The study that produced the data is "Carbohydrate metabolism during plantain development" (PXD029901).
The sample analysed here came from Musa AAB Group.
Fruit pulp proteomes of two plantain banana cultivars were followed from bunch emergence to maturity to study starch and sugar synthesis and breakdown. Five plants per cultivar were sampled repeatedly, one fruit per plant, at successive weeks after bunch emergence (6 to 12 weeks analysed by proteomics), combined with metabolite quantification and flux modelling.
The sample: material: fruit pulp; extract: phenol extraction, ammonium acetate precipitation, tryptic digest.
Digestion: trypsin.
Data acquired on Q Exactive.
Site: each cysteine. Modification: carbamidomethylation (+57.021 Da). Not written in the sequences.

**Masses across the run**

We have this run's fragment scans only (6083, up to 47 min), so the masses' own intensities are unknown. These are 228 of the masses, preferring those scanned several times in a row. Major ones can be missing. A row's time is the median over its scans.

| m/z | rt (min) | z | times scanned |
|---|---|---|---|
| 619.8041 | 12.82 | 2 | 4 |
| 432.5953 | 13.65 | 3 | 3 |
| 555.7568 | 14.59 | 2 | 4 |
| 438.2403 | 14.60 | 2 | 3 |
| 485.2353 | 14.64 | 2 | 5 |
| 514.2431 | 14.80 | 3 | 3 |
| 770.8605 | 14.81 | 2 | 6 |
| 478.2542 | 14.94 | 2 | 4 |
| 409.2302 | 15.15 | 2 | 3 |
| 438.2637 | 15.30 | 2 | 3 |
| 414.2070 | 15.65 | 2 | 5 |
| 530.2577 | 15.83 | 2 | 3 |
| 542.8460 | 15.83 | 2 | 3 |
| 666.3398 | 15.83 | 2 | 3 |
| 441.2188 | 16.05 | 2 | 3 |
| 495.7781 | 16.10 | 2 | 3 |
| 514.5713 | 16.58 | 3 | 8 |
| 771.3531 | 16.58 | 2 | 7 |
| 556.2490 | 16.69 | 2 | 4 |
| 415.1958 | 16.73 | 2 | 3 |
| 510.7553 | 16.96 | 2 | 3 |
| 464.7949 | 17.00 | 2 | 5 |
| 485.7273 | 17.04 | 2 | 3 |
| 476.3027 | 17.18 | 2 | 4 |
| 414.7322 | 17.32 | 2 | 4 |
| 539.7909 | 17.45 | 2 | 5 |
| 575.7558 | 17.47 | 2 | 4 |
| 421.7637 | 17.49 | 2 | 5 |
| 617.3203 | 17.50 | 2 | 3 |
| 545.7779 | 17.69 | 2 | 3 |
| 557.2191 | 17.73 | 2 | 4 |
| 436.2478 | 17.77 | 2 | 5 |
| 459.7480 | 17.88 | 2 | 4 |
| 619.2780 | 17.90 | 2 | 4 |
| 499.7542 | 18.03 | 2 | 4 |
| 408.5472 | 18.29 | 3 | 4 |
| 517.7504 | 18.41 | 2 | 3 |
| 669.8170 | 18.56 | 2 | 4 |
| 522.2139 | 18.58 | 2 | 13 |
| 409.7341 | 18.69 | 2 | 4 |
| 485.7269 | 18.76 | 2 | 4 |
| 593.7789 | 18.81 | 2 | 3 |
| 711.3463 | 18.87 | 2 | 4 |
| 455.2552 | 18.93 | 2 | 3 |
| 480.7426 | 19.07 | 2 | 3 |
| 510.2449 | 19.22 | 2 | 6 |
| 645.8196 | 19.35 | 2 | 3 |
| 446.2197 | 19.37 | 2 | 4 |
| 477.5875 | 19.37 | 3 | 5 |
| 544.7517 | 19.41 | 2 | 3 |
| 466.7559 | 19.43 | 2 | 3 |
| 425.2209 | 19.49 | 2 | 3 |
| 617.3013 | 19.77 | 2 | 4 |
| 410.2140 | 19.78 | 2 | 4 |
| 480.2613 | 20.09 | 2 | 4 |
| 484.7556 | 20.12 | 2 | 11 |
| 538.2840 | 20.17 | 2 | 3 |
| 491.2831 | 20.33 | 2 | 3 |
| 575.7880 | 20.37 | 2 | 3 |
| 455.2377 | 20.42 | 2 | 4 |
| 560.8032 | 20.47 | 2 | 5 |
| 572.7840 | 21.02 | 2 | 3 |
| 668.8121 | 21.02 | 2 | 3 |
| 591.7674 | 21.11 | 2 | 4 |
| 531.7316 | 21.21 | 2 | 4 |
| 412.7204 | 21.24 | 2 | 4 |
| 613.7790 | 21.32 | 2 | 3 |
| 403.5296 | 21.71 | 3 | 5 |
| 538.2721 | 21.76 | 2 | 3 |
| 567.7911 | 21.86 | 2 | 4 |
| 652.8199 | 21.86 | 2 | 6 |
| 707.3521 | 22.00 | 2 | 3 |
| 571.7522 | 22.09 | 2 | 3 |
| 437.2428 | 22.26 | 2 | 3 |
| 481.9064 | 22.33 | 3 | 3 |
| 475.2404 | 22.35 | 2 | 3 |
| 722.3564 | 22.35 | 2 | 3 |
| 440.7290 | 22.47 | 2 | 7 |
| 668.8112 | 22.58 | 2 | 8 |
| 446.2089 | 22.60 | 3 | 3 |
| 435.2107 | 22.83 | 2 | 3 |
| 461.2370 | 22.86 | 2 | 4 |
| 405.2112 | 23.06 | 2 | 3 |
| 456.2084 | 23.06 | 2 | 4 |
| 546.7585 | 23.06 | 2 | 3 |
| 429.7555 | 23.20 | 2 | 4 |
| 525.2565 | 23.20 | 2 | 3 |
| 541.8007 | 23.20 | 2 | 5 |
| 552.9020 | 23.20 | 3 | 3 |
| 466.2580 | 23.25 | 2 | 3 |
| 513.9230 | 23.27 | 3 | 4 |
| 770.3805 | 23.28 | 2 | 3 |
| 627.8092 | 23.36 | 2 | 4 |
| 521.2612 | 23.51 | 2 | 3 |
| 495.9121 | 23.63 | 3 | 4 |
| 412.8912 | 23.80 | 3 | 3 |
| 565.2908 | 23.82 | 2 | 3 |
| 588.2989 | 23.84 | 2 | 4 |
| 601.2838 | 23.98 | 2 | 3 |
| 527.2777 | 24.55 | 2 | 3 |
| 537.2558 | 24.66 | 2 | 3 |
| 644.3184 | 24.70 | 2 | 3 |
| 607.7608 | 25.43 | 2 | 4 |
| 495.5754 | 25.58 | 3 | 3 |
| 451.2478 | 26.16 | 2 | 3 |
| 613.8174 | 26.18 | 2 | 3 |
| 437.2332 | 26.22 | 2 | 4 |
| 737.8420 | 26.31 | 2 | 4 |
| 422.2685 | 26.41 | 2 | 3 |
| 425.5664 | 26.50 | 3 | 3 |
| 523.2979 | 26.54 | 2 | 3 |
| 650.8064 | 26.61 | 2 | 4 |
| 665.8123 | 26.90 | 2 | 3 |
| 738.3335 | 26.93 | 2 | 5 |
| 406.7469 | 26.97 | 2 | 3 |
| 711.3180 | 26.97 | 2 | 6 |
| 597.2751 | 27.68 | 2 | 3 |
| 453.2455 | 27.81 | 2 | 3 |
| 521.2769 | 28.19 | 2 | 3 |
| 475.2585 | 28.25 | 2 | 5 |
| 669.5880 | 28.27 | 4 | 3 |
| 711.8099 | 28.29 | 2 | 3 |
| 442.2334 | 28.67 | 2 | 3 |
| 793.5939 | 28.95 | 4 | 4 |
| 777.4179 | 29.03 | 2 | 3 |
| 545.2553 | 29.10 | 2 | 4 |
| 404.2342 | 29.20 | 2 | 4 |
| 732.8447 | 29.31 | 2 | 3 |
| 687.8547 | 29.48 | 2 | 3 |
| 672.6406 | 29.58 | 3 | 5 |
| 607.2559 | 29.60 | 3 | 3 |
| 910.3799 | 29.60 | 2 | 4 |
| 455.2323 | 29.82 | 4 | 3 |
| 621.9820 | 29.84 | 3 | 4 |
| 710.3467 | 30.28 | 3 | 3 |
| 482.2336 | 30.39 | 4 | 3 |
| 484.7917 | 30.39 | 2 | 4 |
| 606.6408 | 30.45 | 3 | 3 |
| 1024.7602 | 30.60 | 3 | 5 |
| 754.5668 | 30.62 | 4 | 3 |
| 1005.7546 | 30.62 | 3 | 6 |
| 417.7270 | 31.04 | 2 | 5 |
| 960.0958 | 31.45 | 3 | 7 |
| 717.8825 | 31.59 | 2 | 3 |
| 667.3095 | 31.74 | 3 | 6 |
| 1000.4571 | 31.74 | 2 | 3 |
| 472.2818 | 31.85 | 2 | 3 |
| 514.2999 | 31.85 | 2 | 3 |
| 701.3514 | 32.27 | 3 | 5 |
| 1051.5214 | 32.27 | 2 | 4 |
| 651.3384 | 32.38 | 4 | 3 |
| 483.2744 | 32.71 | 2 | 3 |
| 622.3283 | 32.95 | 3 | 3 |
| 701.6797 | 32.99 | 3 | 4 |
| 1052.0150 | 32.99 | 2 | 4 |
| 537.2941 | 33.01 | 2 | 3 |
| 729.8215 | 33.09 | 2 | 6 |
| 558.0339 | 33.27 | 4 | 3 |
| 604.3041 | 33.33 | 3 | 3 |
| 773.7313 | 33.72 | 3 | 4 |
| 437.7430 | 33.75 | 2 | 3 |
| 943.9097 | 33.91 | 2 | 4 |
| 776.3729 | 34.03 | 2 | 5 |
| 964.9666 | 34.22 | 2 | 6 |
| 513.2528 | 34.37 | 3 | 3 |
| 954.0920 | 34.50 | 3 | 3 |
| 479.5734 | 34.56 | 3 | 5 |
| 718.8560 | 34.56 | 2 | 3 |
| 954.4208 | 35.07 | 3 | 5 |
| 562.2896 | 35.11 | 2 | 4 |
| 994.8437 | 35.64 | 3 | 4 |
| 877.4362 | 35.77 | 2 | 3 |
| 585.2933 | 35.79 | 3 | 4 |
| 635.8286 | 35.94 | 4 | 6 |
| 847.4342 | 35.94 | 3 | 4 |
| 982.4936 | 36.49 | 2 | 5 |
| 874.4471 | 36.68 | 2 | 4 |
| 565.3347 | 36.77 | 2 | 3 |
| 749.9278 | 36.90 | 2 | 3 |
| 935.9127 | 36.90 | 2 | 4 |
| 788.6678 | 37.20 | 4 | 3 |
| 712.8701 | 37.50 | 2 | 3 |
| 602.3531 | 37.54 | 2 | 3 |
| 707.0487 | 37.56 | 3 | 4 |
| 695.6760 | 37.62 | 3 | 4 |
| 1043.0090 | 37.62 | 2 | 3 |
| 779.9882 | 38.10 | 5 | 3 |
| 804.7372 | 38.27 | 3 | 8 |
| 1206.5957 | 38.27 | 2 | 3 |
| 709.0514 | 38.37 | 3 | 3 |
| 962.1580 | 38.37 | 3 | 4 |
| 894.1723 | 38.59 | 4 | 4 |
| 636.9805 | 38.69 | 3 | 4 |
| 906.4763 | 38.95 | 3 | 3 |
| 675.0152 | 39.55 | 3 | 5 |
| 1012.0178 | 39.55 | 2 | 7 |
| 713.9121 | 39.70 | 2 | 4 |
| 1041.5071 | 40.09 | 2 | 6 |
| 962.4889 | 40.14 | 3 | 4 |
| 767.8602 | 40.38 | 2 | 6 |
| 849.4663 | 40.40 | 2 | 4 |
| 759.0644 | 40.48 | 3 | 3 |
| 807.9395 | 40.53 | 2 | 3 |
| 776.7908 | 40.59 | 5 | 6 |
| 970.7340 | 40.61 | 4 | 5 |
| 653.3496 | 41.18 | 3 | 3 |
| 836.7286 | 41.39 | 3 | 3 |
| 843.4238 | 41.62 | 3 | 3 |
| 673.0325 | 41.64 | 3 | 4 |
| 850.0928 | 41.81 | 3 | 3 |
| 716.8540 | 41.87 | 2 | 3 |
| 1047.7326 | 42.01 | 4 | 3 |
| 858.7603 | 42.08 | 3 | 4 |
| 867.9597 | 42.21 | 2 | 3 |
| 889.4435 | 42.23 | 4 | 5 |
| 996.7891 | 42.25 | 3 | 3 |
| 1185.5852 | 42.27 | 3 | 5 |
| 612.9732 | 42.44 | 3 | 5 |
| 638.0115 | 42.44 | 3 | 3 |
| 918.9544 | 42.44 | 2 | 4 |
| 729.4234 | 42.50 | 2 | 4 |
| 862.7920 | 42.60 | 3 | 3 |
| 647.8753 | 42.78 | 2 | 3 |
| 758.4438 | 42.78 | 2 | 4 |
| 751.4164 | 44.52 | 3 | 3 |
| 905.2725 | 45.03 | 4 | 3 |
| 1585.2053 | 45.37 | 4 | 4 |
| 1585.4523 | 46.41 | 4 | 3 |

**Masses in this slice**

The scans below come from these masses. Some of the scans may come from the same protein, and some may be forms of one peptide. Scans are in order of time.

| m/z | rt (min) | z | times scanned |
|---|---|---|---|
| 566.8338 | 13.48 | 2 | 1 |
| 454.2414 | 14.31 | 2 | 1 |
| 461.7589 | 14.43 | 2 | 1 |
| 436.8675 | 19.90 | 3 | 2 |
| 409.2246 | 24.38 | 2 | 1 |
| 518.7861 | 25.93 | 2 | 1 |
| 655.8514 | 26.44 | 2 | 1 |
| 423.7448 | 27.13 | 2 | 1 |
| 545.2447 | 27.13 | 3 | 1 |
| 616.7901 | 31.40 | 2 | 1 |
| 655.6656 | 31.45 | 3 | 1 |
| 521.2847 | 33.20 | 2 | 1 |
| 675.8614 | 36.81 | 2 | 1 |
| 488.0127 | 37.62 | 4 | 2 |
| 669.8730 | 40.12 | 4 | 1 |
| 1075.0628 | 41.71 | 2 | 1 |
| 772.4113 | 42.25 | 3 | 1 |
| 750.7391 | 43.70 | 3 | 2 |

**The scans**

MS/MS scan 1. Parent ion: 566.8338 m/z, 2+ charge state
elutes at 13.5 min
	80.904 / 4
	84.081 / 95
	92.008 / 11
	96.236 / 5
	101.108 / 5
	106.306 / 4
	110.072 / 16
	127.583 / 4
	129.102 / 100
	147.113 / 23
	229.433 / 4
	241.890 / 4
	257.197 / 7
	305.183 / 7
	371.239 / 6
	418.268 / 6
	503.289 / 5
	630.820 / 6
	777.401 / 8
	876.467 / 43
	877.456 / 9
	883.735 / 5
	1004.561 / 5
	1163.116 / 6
Peptide matches:
1. KKVETELGTK 0.99
Protein: (wild Malaysian banana) hypothetical protein (GSMUA_318800.1, A0A804KWQ0, Musa acuminata)
Identified fragments: y1-H2O at 129.102, immonium K-NH3 at 84.081, y8 at 876.467, y1 at 147.113, y7 at 777.401, y3 at 305.183, b2 at 257.197, y4 at 418.268, a1 at 101.108, y9 at 1004.561

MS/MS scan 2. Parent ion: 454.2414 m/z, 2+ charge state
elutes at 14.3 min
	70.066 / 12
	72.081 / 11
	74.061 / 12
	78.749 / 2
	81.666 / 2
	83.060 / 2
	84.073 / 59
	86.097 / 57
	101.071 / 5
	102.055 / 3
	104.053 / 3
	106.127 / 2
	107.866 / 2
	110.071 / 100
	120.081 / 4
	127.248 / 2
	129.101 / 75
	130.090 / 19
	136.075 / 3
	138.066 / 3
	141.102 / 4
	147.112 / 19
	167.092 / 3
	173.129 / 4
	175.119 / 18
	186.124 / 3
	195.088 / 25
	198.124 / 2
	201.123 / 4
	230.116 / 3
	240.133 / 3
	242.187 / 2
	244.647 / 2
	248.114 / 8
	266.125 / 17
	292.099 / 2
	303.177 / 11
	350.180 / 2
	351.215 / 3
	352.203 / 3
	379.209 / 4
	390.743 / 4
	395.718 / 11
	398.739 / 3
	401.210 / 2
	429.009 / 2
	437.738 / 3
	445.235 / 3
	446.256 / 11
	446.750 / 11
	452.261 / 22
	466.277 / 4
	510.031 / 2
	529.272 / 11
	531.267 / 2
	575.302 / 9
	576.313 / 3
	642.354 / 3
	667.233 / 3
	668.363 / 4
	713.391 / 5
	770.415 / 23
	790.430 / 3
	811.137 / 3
Peptide matches:
1. HGALPEQR 0.99
Protein: Urease accessory protein G (GSMUA_304140.1, A0A804HWR8, Musa acuminata)
Identified fragments: immonium H at 110.071, immonium L/I at 86.097, b2 at 195.088, y7 at 770.415, y1 at 175.119, b3 at 266.125, immonium P at 70.066, y2 at 303.177, y4 at 529.272, b3-H2O at 248.114, immonium Q at 101.071, y6 at 713.391, b4 at 379.209, a2 at 167.092, parent-H2O²⁺ at 445.235, immonium E at 102.055, y5 at 642.354, a4 at 351.215

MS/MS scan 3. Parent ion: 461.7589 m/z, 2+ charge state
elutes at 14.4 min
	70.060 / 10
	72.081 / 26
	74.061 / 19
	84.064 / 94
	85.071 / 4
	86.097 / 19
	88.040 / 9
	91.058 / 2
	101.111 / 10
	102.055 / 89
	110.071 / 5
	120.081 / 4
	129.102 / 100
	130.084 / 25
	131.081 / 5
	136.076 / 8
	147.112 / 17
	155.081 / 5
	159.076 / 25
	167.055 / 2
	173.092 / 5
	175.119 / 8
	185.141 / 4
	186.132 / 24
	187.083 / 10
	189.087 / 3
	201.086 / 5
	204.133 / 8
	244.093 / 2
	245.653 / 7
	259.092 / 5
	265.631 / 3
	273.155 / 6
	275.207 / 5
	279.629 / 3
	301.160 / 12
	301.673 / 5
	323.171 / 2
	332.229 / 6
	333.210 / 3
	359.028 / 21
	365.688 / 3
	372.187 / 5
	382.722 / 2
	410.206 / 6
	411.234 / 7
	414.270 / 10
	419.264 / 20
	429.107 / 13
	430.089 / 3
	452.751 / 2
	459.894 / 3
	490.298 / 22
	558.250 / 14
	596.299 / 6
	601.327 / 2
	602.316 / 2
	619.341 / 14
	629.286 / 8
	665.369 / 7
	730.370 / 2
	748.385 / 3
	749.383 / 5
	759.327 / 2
Peptide matches:
1. TGVNHPLGK 0.99
Protein: 3-dehydroquinate synthase, chloroplastic (GSMUA_35360.1, A0A804JXC3, Musa acuminata)
Identified fragments: y1-H2O at 129.102, immonium V at 72.081, b2 at 159.076, immonium L/I at 86.097, a1 at 74.061, y1 at 147.112, y4 at 414.270, y2 at 204.133, y6 at 665.369, y8²⁺ at 411.234, a2 at 131.081, immonium H at 110.071, b4 at 372.187, parent-H2O²⁺ at 452.751, y7²⁺ at 382.722

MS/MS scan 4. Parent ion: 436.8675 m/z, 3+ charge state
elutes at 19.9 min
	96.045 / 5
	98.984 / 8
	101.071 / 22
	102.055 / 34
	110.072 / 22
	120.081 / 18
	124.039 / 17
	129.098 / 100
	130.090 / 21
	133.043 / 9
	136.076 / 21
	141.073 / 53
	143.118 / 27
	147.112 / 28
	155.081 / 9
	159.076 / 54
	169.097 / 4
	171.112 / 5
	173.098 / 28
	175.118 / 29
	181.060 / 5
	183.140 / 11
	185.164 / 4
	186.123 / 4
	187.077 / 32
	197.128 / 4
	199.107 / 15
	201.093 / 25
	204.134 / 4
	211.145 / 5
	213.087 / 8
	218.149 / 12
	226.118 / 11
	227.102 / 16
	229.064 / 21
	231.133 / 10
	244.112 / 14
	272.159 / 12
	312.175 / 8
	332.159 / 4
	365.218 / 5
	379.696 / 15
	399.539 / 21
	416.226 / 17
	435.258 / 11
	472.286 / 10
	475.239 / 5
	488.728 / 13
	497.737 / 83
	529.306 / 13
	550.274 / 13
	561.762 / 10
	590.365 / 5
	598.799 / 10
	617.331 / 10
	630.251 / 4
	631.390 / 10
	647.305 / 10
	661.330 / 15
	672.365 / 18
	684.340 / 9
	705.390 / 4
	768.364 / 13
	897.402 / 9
Peptide matches:
1. GEGAPECDKFAK 0.99
Protein: a variant or close relative of (wild Malaysian banana) hypothetical protein (GSMUA_350480.1, A0A804K7N9, Musa acuminata)
Identified fragments: y8²⁺ at 497.737, a2 at 159.076, immonium E at 102.055, y1 at 147.112, immonium F at 120.081, y8-H2O²⁺ at 488.728, y6 at 768.364, y2 at 218.149, int GAP at 226.118, y10²⁺ at 561.762, immonium C(cam) at 133.043, y7 at 897.402, y3 at 365.218, int PECDK at 630.251

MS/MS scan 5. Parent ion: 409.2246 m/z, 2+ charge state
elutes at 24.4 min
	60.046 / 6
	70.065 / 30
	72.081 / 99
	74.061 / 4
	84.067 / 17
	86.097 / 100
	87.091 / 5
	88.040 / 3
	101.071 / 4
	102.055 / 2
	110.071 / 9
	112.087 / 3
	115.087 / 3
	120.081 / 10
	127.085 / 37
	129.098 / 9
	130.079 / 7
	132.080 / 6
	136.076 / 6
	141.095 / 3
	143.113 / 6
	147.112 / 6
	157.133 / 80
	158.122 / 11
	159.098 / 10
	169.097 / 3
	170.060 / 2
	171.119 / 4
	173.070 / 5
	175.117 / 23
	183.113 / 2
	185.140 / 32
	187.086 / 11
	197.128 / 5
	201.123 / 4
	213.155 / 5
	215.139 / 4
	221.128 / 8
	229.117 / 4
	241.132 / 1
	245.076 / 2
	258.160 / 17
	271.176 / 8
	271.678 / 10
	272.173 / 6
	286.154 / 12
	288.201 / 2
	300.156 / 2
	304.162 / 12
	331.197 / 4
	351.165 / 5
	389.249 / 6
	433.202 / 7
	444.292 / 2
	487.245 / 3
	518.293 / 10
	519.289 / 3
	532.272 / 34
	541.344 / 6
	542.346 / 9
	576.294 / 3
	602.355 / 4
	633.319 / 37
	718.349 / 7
Peptide matches:
1. ALDETLR 0.95
Protein: 3-dehydroquinate synthase, chloroplastic (GSMUA_35360.1, A0A804JXC3, Musa acuminata)
Identified fragments: immonium L/I at 86.097, a2 at 157.133, y5 at 633.319, y1 at 175.117, y4 at 518.293, y2-NH3 at 271.176, y3 at 389.249, immonium T at 74.061, immonium R-NH3 at 112.087, immonium D at 88.040, immonium E at 102.055, b3 at 300.156, y2 at 288.201

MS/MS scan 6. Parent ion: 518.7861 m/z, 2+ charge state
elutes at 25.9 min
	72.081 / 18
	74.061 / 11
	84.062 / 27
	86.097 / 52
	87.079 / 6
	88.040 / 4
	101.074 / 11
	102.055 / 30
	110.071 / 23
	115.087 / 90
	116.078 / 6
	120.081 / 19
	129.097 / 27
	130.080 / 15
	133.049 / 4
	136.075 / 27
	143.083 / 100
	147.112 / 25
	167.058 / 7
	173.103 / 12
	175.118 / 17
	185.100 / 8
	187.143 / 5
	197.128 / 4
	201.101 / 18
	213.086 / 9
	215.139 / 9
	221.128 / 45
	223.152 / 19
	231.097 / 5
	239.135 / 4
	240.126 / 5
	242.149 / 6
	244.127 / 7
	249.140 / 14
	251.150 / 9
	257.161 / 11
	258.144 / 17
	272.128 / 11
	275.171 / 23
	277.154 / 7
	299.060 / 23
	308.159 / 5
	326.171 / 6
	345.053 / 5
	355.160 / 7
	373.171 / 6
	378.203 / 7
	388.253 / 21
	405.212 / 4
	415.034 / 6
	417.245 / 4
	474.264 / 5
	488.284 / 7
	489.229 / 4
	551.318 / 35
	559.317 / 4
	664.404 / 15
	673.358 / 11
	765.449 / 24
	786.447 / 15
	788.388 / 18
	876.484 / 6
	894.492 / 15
Peptide matches:
1. AAETIYIQK 0.99
Protein: (wild Malaysian banana) hypothetical protein (GSMUA_194790.1, A0A804IFI4, Musa acuminata)
Identified fragments: b2 at 143.083, a2 at 115.087, immonium L/I at 86.097, y4 at 551.318, immonium E at 102.055, immonium Y at 136.075, y1 at 147.112, y6 at 765.449, y2 at 275.171, y3 at 388.253, y2-NH3 at 258.144, y7 at 894.492, y5 at 664.404, immonium T at 74.061, y2-H2O at 257.161, int TI at 215.139, int ET-H2O at 213.086, int IY at 277.154, b4-H2O at 355.160, int TIY at 378.203, a3 at 244.127, int IQ at 242.149, y7-H2O at 876.484, b4 at 373.171, int ET at 231.097, y8-H2O²⁺ at 474.264, int TI-CO at 187.143, int TI-H2O at 197.128, int YIQ at 405.212

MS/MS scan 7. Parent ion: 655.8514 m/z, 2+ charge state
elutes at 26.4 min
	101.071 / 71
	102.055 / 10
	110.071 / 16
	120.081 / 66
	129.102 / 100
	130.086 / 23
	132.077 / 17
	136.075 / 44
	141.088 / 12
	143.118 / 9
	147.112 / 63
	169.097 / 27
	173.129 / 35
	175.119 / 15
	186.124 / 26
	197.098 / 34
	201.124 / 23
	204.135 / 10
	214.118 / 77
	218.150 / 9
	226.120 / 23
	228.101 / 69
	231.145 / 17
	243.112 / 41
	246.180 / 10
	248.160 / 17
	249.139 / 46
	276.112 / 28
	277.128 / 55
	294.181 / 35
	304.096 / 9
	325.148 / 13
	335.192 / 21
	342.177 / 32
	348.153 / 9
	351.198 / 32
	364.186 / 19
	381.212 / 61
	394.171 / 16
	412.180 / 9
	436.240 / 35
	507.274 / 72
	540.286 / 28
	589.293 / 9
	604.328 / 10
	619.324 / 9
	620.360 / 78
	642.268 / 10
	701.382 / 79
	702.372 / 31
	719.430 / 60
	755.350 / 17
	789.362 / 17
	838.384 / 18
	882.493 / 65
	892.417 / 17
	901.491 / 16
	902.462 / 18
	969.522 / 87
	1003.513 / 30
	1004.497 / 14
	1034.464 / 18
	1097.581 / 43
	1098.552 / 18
Peptide matches:
1. VNQSYVIATSTK 0.99
Protein: 60S ribosomal protein L6 (MUK42_24939, A0A9E7EAL1, Musa troglodytarum)
Identified fragments: y1-H2O at 129.102, y9 at 969.522, y6 at 620.360, b2 at 214.118, y5 at 507.274, immonium Q at 101.071, y8 at 882.493, y1 at 147.112, y7 at 719.430, immonium Y at 136.075, y10 at 1097.581, y4 at 436.240, b3 at 342.177, y10-H2O²⁺ at 540.286, a2 at 186.124, y1-NH3 at 130.086, y3 at 335.192, y2 at 248.160, b3-NH3 at 325.148, b4-NH3 at 412.180

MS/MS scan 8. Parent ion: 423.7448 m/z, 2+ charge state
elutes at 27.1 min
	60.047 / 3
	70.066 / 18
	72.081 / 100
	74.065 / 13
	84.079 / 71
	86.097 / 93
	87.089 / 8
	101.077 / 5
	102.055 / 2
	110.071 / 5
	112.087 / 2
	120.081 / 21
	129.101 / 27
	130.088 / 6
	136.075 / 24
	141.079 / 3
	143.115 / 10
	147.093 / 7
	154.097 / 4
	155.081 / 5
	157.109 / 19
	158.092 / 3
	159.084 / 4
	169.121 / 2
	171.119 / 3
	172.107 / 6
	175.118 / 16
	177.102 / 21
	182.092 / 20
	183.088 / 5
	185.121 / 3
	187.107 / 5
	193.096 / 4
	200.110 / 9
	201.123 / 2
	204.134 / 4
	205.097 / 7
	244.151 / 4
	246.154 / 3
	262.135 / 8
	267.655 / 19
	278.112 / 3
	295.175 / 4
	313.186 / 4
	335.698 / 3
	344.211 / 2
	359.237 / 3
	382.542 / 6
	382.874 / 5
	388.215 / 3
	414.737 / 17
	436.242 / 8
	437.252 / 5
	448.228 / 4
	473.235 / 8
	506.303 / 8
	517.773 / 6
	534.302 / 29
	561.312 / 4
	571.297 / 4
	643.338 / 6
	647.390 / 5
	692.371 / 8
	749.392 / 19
Peptide matches:
1. QAIPYVR 0.90
Protein: S-methyl-5-thioribose kinase (A0A804JSI2, Musa acuminata)
Identified fragments: immonium V at 72.081, immonium L/I at 86.097, y4 at 534.302, immonium Y at 136.075, b2-H2O at 182.092, y1-H2O at 157.109, y4²⁺ at 267.655, immonium P at 70.066, parent-H2O²⁺ at 414.737, y1 at 175.118, a2 at 172.107, y5 at 647.390, y3 at 437.252, b3-H2O at 295.175, b3 at 313.186, y1-NH3 at 158.092, immonium R-NH3 at 112.087

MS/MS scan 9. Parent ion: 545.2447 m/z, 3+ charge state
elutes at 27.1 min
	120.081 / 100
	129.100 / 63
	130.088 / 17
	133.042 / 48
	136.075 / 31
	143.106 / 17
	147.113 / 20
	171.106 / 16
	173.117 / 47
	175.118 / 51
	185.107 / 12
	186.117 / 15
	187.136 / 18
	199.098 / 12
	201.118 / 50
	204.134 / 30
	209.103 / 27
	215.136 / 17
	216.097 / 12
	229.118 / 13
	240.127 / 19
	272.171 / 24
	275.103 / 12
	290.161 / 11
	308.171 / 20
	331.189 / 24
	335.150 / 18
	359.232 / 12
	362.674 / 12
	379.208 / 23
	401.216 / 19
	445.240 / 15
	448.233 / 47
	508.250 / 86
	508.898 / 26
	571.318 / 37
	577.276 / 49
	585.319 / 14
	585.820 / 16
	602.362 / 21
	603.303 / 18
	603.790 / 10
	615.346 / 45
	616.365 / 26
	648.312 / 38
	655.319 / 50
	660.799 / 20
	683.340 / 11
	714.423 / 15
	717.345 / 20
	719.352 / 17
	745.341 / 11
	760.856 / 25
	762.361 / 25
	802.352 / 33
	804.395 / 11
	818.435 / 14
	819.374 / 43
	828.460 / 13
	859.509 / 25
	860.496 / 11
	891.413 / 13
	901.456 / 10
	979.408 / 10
Peptide matches:
1. HAVAEFCGNAELCR 0.99
Protein: S-methyl-5-thioribose kinase (A0A804JSI2, Musa acuminata)
Identified fragments: immonium F at 120.081, b5 at 508.250, y1 at 175.118, b6 at 655.319, y4 at 577.276, immonium C(cam) at 133.042, y3 at 448.233, y7 at 819.374, y5 at 648.312, y7-NH3 at 802.352, b2 at 209.103, y6 at 762.361, b4 at 379.208, b3 at 308.171, y2 at 335.150, b3-H2O at 290.161, y8 at 979.408

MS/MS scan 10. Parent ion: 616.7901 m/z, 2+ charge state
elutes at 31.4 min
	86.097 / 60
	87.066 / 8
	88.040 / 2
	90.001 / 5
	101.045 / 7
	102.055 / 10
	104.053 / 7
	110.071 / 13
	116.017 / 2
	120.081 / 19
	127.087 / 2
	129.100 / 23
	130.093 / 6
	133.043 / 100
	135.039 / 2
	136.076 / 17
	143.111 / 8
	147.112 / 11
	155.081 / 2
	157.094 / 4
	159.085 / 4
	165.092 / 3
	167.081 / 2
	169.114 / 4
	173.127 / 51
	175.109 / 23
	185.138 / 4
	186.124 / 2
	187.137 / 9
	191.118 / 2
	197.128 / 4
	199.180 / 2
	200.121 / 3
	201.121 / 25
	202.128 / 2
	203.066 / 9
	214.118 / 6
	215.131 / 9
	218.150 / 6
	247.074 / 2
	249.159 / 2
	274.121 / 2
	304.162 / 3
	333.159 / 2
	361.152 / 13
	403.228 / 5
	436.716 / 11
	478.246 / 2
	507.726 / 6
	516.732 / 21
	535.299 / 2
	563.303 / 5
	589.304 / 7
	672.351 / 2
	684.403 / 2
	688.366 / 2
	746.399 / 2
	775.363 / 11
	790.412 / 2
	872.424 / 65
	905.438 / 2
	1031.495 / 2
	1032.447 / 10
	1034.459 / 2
Peptide matches:
1. SLCPGEWVER 0.99
Protein: (wild Malaysian banana) hypothetical protein (GSMUA_350480.1, A0A804K7N9, Musa acuminata)
Identified fragments: immonium C(cam) at 133.043, y7 at 872.424, immonium L/I at 86.097, a2 at 173.127, b2 at 201.121, y8²⁺ at 516.732, b3 at 361.152, y7²⁺ at 436.716, y6 at 775.363, y8 at 1032.447, immonium E at 102.055, y4 at 589.304, y8-H2O²⁺ at 507.726, y3 at 403.228, y2 at 304.162, int LC at 274.121, int PG at 155.081, int PG-CO at 127.087, a3 at 333.159

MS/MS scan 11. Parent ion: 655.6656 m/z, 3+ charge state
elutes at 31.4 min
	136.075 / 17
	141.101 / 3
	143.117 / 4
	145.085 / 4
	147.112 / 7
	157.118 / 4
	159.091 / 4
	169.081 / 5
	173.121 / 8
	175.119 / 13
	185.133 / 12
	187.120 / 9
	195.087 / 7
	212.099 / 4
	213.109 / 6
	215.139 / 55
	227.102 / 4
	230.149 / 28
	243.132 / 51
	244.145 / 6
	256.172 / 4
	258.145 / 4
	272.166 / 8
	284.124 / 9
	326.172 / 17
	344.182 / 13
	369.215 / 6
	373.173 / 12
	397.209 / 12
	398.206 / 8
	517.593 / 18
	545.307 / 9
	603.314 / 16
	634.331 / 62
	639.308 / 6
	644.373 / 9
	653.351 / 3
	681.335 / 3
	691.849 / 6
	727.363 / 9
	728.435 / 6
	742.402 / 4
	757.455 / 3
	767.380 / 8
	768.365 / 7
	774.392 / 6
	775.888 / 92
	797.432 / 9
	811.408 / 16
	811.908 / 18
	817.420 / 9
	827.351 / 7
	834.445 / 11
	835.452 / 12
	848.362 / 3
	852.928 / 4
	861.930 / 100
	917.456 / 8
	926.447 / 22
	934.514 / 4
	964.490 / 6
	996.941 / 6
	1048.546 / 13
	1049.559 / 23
Peptide matches:
1. IETAPADFRFPTTNQTR 0.50
2. LETAPADFRFPTTNQTR 0.50
These differ only by I and L, which have the same mass.
Protein: (wild Malaysian banana) hypothetical protein (GSMUA_350480.1, A0A804K7N9, Musa acuminata)
Identified fragments, assuming the first: y15²⁺ at 861.930, y13²⁺ at 775.888, y10²⁺ at 634.331, a2 at 215.139, b2 at 243.132, y16²⁺ at 926.447, y14²⁺+i at 811.908, b3-H2O at 326.172, y14²⁺ at 811.408, y1 at 175.119, b3 at 344.182, b4-H2O at 397.209, y7 at 817.420, y12²⁺ at 727.363, int PAD at 284.124, y13-NH3²⁺ at 767.380, y16-H2O²⁺ at 917.456, y11²⁺ at 691.849, y8 at 964.490, y15-H2O²⁺ at 852.928

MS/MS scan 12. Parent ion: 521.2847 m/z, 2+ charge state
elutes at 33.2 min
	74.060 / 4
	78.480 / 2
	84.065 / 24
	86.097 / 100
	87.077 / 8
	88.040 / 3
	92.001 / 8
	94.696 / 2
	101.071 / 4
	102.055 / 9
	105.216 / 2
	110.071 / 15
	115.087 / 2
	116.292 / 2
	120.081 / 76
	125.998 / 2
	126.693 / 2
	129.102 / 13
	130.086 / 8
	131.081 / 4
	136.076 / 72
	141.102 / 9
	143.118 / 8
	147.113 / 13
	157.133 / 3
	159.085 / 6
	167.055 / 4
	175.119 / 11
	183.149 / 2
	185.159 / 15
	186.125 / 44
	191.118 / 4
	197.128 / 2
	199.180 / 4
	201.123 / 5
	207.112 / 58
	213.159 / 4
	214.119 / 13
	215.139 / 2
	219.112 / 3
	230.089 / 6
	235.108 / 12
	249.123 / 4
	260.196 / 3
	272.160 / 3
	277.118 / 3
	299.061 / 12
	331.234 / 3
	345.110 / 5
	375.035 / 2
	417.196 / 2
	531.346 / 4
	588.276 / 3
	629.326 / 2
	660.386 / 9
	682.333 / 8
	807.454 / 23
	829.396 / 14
Peptide matches:
1. AYFESLALK 0.99
Protein: S-methyl-5-thioribose kinase (A0A804JSI2, Musa acuminata)
Identified fragments: immonium L/I at 86.097, immonium F at 120.081, immonium Y at 136.076, a2 at 207.112, y7 at 807.454, y1-H2O at 129.102, y1 at 147.113, b2 at 235.108, immonium E at 102.055, y6 at 660.386, y1-NH3 at 130.086, int SL at 201.123, y5 at 531.346, int FE-CO at 249.123, int FE at 277.118, y2 at 260.196, int SLA at 272.160, y3 at 331.234

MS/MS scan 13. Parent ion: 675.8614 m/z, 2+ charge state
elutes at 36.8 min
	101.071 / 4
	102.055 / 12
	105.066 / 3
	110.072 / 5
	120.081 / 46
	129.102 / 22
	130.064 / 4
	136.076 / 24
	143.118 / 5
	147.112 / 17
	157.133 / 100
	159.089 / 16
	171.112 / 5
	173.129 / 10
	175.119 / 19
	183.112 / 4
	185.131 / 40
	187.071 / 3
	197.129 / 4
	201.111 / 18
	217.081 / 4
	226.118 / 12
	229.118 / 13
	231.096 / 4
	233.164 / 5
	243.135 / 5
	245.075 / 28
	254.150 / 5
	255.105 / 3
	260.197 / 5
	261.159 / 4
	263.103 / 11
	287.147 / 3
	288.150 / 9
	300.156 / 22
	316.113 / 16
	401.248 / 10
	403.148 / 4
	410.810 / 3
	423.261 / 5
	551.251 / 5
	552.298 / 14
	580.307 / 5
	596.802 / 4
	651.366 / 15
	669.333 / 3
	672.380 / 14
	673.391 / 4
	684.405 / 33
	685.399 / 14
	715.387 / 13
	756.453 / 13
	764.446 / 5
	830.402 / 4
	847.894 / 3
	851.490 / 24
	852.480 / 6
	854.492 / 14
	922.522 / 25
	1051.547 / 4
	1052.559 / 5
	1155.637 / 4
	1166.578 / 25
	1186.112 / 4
Peptide matches:
1. ALDEASLVEYIK 0.99
Protein: S-methyl-5-thioribose kinase (A0A804JSI2, Musa acuminata)
Identified fragments: a2 at 157.133, b2 at 185.131, int DE at 245.075, y8 at 922.522, y10 at 1166.578, immonium Y at 136.076, y7 at 851.490, y1-H2O at 129.102, b3 at 300.156, y1 at 147.112, int DEA at 316.113, y5 at 651.366, y4 at 552.298, int LD at 229.118, immonium E at 102.055, y6 at 764.446, y3 at 423.261, y2 at 260.197, y9+i at 1052.559, y9 at 1051.547, int DE-CO at 217.081

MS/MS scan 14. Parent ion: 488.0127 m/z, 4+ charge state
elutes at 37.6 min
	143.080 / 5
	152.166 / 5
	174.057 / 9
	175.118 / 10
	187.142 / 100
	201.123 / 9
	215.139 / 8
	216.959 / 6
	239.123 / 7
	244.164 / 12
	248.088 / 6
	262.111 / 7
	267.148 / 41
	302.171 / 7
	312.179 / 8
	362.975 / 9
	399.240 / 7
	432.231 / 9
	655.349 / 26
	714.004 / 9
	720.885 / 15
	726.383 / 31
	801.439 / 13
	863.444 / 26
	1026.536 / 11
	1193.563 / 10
Peptide matches:
1. TLFFTSLLYHATLEHR 0.90
Protein: S-methyl-5-thioribose kinase (A0A804JSI2, Musa acuminata)
Identified fragments: a2 at 187.142, y6 at 726.383, y7 at 863.444, y5 at 655.349, y12²⁺ at 720.885, y1 at 175.118, y7²⁺ at 432.231, int SL at 201.123, b2 at 215.139, y2 at 312.179, int TSL at 302.171

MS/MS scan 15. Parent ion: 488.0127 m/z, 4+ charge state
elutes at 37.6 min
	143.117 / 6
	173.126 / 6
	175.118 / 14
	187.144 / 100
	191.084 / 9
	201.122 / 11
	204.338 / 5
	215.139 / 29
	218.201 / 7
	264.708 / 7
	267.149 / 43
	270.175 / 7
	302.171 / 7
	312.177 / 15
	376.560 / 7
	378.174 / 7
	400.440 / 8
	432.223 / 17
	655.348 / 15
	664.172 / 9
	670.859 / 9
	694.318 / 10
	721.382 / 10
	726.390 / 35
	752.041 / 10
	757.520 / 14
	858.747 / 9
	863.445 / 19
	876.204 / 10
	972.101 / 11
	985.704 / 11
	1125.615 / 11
The same precursor as scan 14 and at about the same time. The peaks in common include that scan's b2, y1, y2, y5, y6, y7 and y7²⁺.
Peptide matches:
1. TLFFTSLLYHATLEHR 0.90
Protein: S-methyl-5-thioribose kinase (A0A804JSI2, Musa acuminata)
Identified fragments: a2 at 187.144, y6 at 726.390, b2 at 215.139, y7 at 863.445, y7²⁺ at 432.223, y2 at 312.177, y5 at 655.348, y1 at 175.118, int SL at 201.122, int TSL at 302.171, int SL-CO at 173.126

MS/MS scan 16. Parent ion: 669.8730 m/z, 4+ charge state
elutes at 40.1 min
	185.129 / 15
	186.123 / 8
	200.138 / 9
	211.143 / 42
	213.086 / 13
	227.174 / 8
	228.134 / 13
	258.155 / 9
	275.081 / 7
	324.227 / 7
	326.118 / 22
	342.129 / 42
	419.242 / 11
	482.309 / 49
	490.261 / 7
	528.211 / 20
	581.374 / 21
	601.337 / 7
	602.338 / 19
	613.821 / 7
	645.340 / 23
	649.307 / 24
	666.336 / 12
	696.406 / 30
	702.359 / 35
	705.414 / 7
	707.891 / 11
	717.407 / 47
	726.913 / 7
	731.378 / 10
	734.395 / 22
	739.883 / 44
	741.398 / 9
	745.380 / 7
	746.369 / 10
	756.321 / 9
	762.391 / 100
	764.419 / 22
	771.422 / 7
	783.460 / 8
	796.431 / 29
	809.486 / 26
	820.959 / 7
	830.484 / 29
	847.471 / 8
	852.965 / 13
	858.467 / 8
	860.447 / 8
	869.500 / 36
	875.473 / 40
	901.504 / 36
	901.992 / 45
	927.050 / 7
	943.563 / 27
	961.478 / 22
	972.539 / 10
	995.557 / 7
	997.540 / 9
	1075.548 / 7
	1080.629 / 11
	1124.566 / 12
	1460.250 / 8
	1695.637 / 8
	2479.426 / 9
Peptide matches: not identified

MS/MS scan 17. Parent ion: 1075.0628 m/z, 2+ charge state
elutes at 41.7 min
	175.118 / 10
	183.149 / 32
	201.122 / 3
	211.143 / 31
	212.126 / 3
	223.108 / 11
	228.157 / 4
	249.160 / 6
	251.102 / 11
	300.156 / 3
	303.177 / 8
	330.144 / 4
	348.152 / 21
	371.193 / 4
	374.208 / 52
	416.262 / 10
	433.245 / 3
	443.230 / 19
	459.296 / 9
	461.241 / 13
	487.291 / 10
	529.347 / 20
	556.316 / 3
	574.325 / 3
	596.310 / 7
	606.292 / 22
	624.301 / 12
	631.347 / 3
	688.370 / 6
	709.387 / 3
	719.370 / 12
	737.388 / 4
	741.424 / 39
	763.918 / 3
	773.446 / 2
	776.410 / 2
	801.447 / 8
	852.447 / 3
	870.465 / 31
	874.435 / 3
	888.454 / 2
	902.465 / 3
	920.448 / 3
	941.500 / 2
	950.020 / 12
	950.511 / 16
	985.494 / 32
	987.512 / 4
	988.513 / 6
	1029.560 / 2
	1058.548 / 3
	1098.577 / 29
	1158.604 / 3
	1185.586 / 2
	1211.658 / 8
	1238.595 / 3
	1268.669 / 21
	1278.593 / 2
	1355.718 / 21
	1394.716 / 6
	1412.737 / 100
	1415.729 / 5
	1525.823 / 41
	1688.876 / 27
Peptide matches:
1. SYPIYIGSGLLDEPDLLQR 0.99
Protein: 3-dehydroquinate synthase, chloroplastic (GSMUA_35360.1, A0A804JXC3, Musa acuminata)
Identified fragments: y13 at 1412.737, int YPI at 374.208, y14 at 1525.823, y6 at 741.424, y8 at 985.494, int PI-CO at 183.149, int PI at 211.143, y7 at 870.465, y9 at 1098.577, y15 at 1688.876, b5-H2O at 606.292, b3 at 348.152, y12 at 1355.718, y11 at 1268.669, y4 at 529.347, b4-H2O at 443.230, b4 at 461.241, y17²⁺ at 950.020, b6-H2O at 719.370, b5 at 624.301, a2 at 223.108, b2 at 251.102, int PIYI at 487.291, y1 at 175.118, y3 at 416.262, y2 at 303.177, y10 at 1211.658, a5 at 596.310, y13-H2O at 1394.716, b3-H2O at 330.144, b6 at 737.388, a4 at 433.245, b9-H2O at 920.448, a6 at 709.387, int PIYIGS at 631.347, y7-H2O at 852.447, y17-NH3²⁺ at 941.500, b7-H2O at 776.410

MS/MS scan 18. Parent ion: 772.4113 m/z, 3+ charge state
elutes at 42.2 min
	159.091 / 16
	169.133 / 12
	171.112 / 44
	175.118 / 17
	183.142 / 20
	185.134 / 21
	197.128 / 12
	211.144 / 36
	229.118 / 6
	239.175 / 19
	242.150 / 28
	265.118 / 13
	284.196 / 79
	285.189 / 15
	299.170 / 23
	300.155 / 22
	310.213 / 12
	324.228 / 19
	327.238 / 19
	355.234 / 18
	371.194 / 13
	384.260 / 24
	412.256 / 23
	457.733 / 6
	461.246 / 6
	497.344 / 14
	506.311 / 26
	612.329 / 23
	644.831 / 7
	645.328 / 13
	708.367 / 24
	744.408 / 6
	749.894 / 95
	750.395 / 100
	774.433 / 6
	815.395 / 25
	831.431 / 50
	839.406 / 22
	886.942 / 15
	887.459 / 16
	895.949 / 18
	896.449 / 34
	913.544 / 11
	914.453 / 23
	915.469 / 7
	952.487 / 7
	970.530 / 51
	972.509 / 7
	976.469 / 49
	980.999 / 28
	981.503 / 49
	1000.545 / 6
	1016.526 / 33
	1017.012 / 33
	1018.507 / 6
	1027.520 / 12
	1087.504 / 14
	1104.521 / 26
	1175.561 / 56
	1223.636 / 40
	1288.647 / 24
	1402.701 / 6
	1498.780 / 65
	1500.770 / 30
Peptide matches:
1. GLIAGIEYPLLAQHMSDFLAR 0.99
Protein: S-methyl-5-thioribose kinase (A0A804JSI2, Musa acuminata)
Identified fragments: y13²⁺+i at 750.395, y13²⁺ at 749.894, b3 at 284.196, y13 at 1498.780, y10 at 1175.561, y14²⁺ at 831.431, y17²⁺+i at 981.503, y8 at 976.469, b2 at 171.112, int PL at 211.144, b17-H2O²⁺ at 896.449, y18²⁺ at 1016.526, y17²⁺ at 980.999, int IAG at 242.150, y9 at 1104.521, y4 at 506.311, y11 at 1288.647, a5 at 384.260, y6 at 708.367, b5 at 412.256, int GIE at 300.155, y7 at 839.406, a4 at 327.238, int PLL at 324.228, b4 at 355.234, y15²⁺ at 895.949, y1 at 175.118, y15-H2O²⁺ at 886.942, y9-NH3 at 1087.504, int AGIE at 371.194, y11²⁺ at 644.831, y16²⁺ at 952.487

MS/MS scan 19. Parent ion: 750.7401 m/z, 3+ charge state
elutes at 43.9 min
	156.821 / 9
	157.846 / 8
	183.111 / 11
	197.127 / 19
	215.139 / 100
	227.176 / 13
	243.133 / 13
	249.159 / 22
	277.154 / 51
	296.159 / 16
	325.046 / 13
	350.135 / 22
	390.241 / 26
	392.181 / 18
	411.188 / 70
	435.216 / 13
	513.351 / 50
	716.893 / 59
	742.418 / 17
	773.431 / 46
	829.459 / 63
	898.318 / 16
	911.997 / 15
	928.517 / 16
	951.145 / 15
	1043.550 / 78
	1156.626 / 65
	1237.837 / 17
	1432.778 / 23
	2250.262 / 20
Peptide matches:
1. ELADYIIYIIDVSGGDKIPR 0.90
Protein: Urease accessory protein G (GSMUA_304140.1, A0A804HWR8, Musa acuminata)
Identified fragments: a2 at 215.139, y10 at 1043.550, b4-H2O at 411.188, y11 at 1156.626, y8 at 829.459, y13²⁺ at 716.893, int YI at 277.154, y4 at 513.351, y14²⁺ at 773.431, int YII at 390.241, y13 at 1432.778, int YI-CO at 249.159, int ADY at 350.135, int DYI at 392.181, y7 at 742.418, b3-H2O at 296.159, y9 at 928.517, b2 at 243.133, int II at 227.176

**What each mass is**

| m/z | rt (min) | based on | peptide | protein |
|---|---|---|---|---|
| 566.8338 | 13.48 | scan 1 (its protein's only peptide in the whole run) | KKVETELGTK | (wild Malaysian banana) hypothetical protein (A0A804KWQ0) (rests on one peptide) |
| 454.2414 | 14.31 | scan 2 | HGALPEQR | Urease accessory protein G (A0A804HWR8) |
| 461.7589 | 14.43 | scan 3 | TGVNHPLGK | 3-dehydroquinate synthase, chloroplastic (A0A804JXC3) |
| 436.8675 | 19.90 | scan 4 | GEGAPECDKFAK | a variant or close relative of (wild Malaysian banana) hypothetical protein (A0A804K7N9) |
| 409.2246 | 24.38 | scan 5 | ALDETLR | 3-dehydroquinate synthase, chloroplastic (A0A804JXC3) |
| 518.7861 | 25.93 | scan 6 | AAETIYIQK | (wild Malaysian banana) hypothetical protein (A0A804IFI4) |
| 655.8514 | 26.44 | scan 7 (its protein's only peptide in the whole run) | VNQSYVIATSTK | 60S ribosomal protein L6 (A0A9E7EAL1) (rests on one peptide) |
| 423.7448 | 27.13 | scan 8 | QAIPYVR | S-methyl-5-thioribose kinase (A0A804JSI2) |
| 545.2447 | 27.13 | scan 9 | HAVAEFCGNAELCR | S-methyl-5-thioribose kinase (A0A804JSI2) |
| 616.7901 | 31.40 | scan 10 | SLCPGEWVER | (wild Malaysian banana) hypothetical protein (A0A804K7N9) |
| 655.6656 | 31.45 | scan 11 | IETAPADFRFPTTNQTR (I or L uncertain) | (wild Malaysian banana) hypothetical protein (A0A804K7N9) |
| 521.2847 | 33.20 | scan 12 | AYFESLALK | S-methyl-5-thioribose kinase (A0A804JSI2) |
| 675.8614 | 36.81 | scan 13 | ALDEASLVEYIK | S-methyl-5-thioribose kinase (A0A804JSI2) |
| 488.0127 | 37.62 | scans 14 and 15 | TLFFTSLLYHATLEHR | S-methyl-5-thioribose kinase (A0A804JSI2) |
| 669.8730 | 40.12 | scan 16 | unknown | - |
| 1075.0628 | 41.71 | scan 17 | SYPIYIGSGLLDEPDLLQR | 3-dehydroquinate synthase, chloroplastic (A0A804JXC3) |
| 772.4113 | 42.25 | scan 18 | GLIAGIEYPLLAQHMSDFLAR | S-methyl-5-thioribose kinase (A0A804JSI2) |
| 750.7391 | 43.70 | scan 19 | ELADYIIYIIDVSGGDKIPR | Urease accessory protein G (A0A804HWR8) |

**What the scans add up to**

- Scans 2 and 19: 2 peptides of Urease accessory protein G (GSMUA_304140.1, A0A804HWR8, Musa acuminata). These scans cover residues 124-131 and 184-203 of its 277 residues.
- Scans 3, 5 and 17: 3 peptides of 3-dehydroquinate synthase, chloroplastic (GSMUA_35360.1, A0A804JXC3, Musa acuminata). These scans cover residues 97-115, 230-238 and 439-445 of its 450 residues.
- Scans 4, 10 and 11: 3 peptides of (wild Malaysian banana) hypothetical protein (GSMUA_350480.1, A0A804K7N9, Musa acuminata) or of its close relatives.
- Scans 8, 9, 12, 13, 14, 15 and 18: 6 peptides of S-methyl-5-thioribose kinase (A0A804JSI2, Musa acuminata). These scans cover residues 13-24, 67-73, 86-94 and 132-182 of its 425 residues.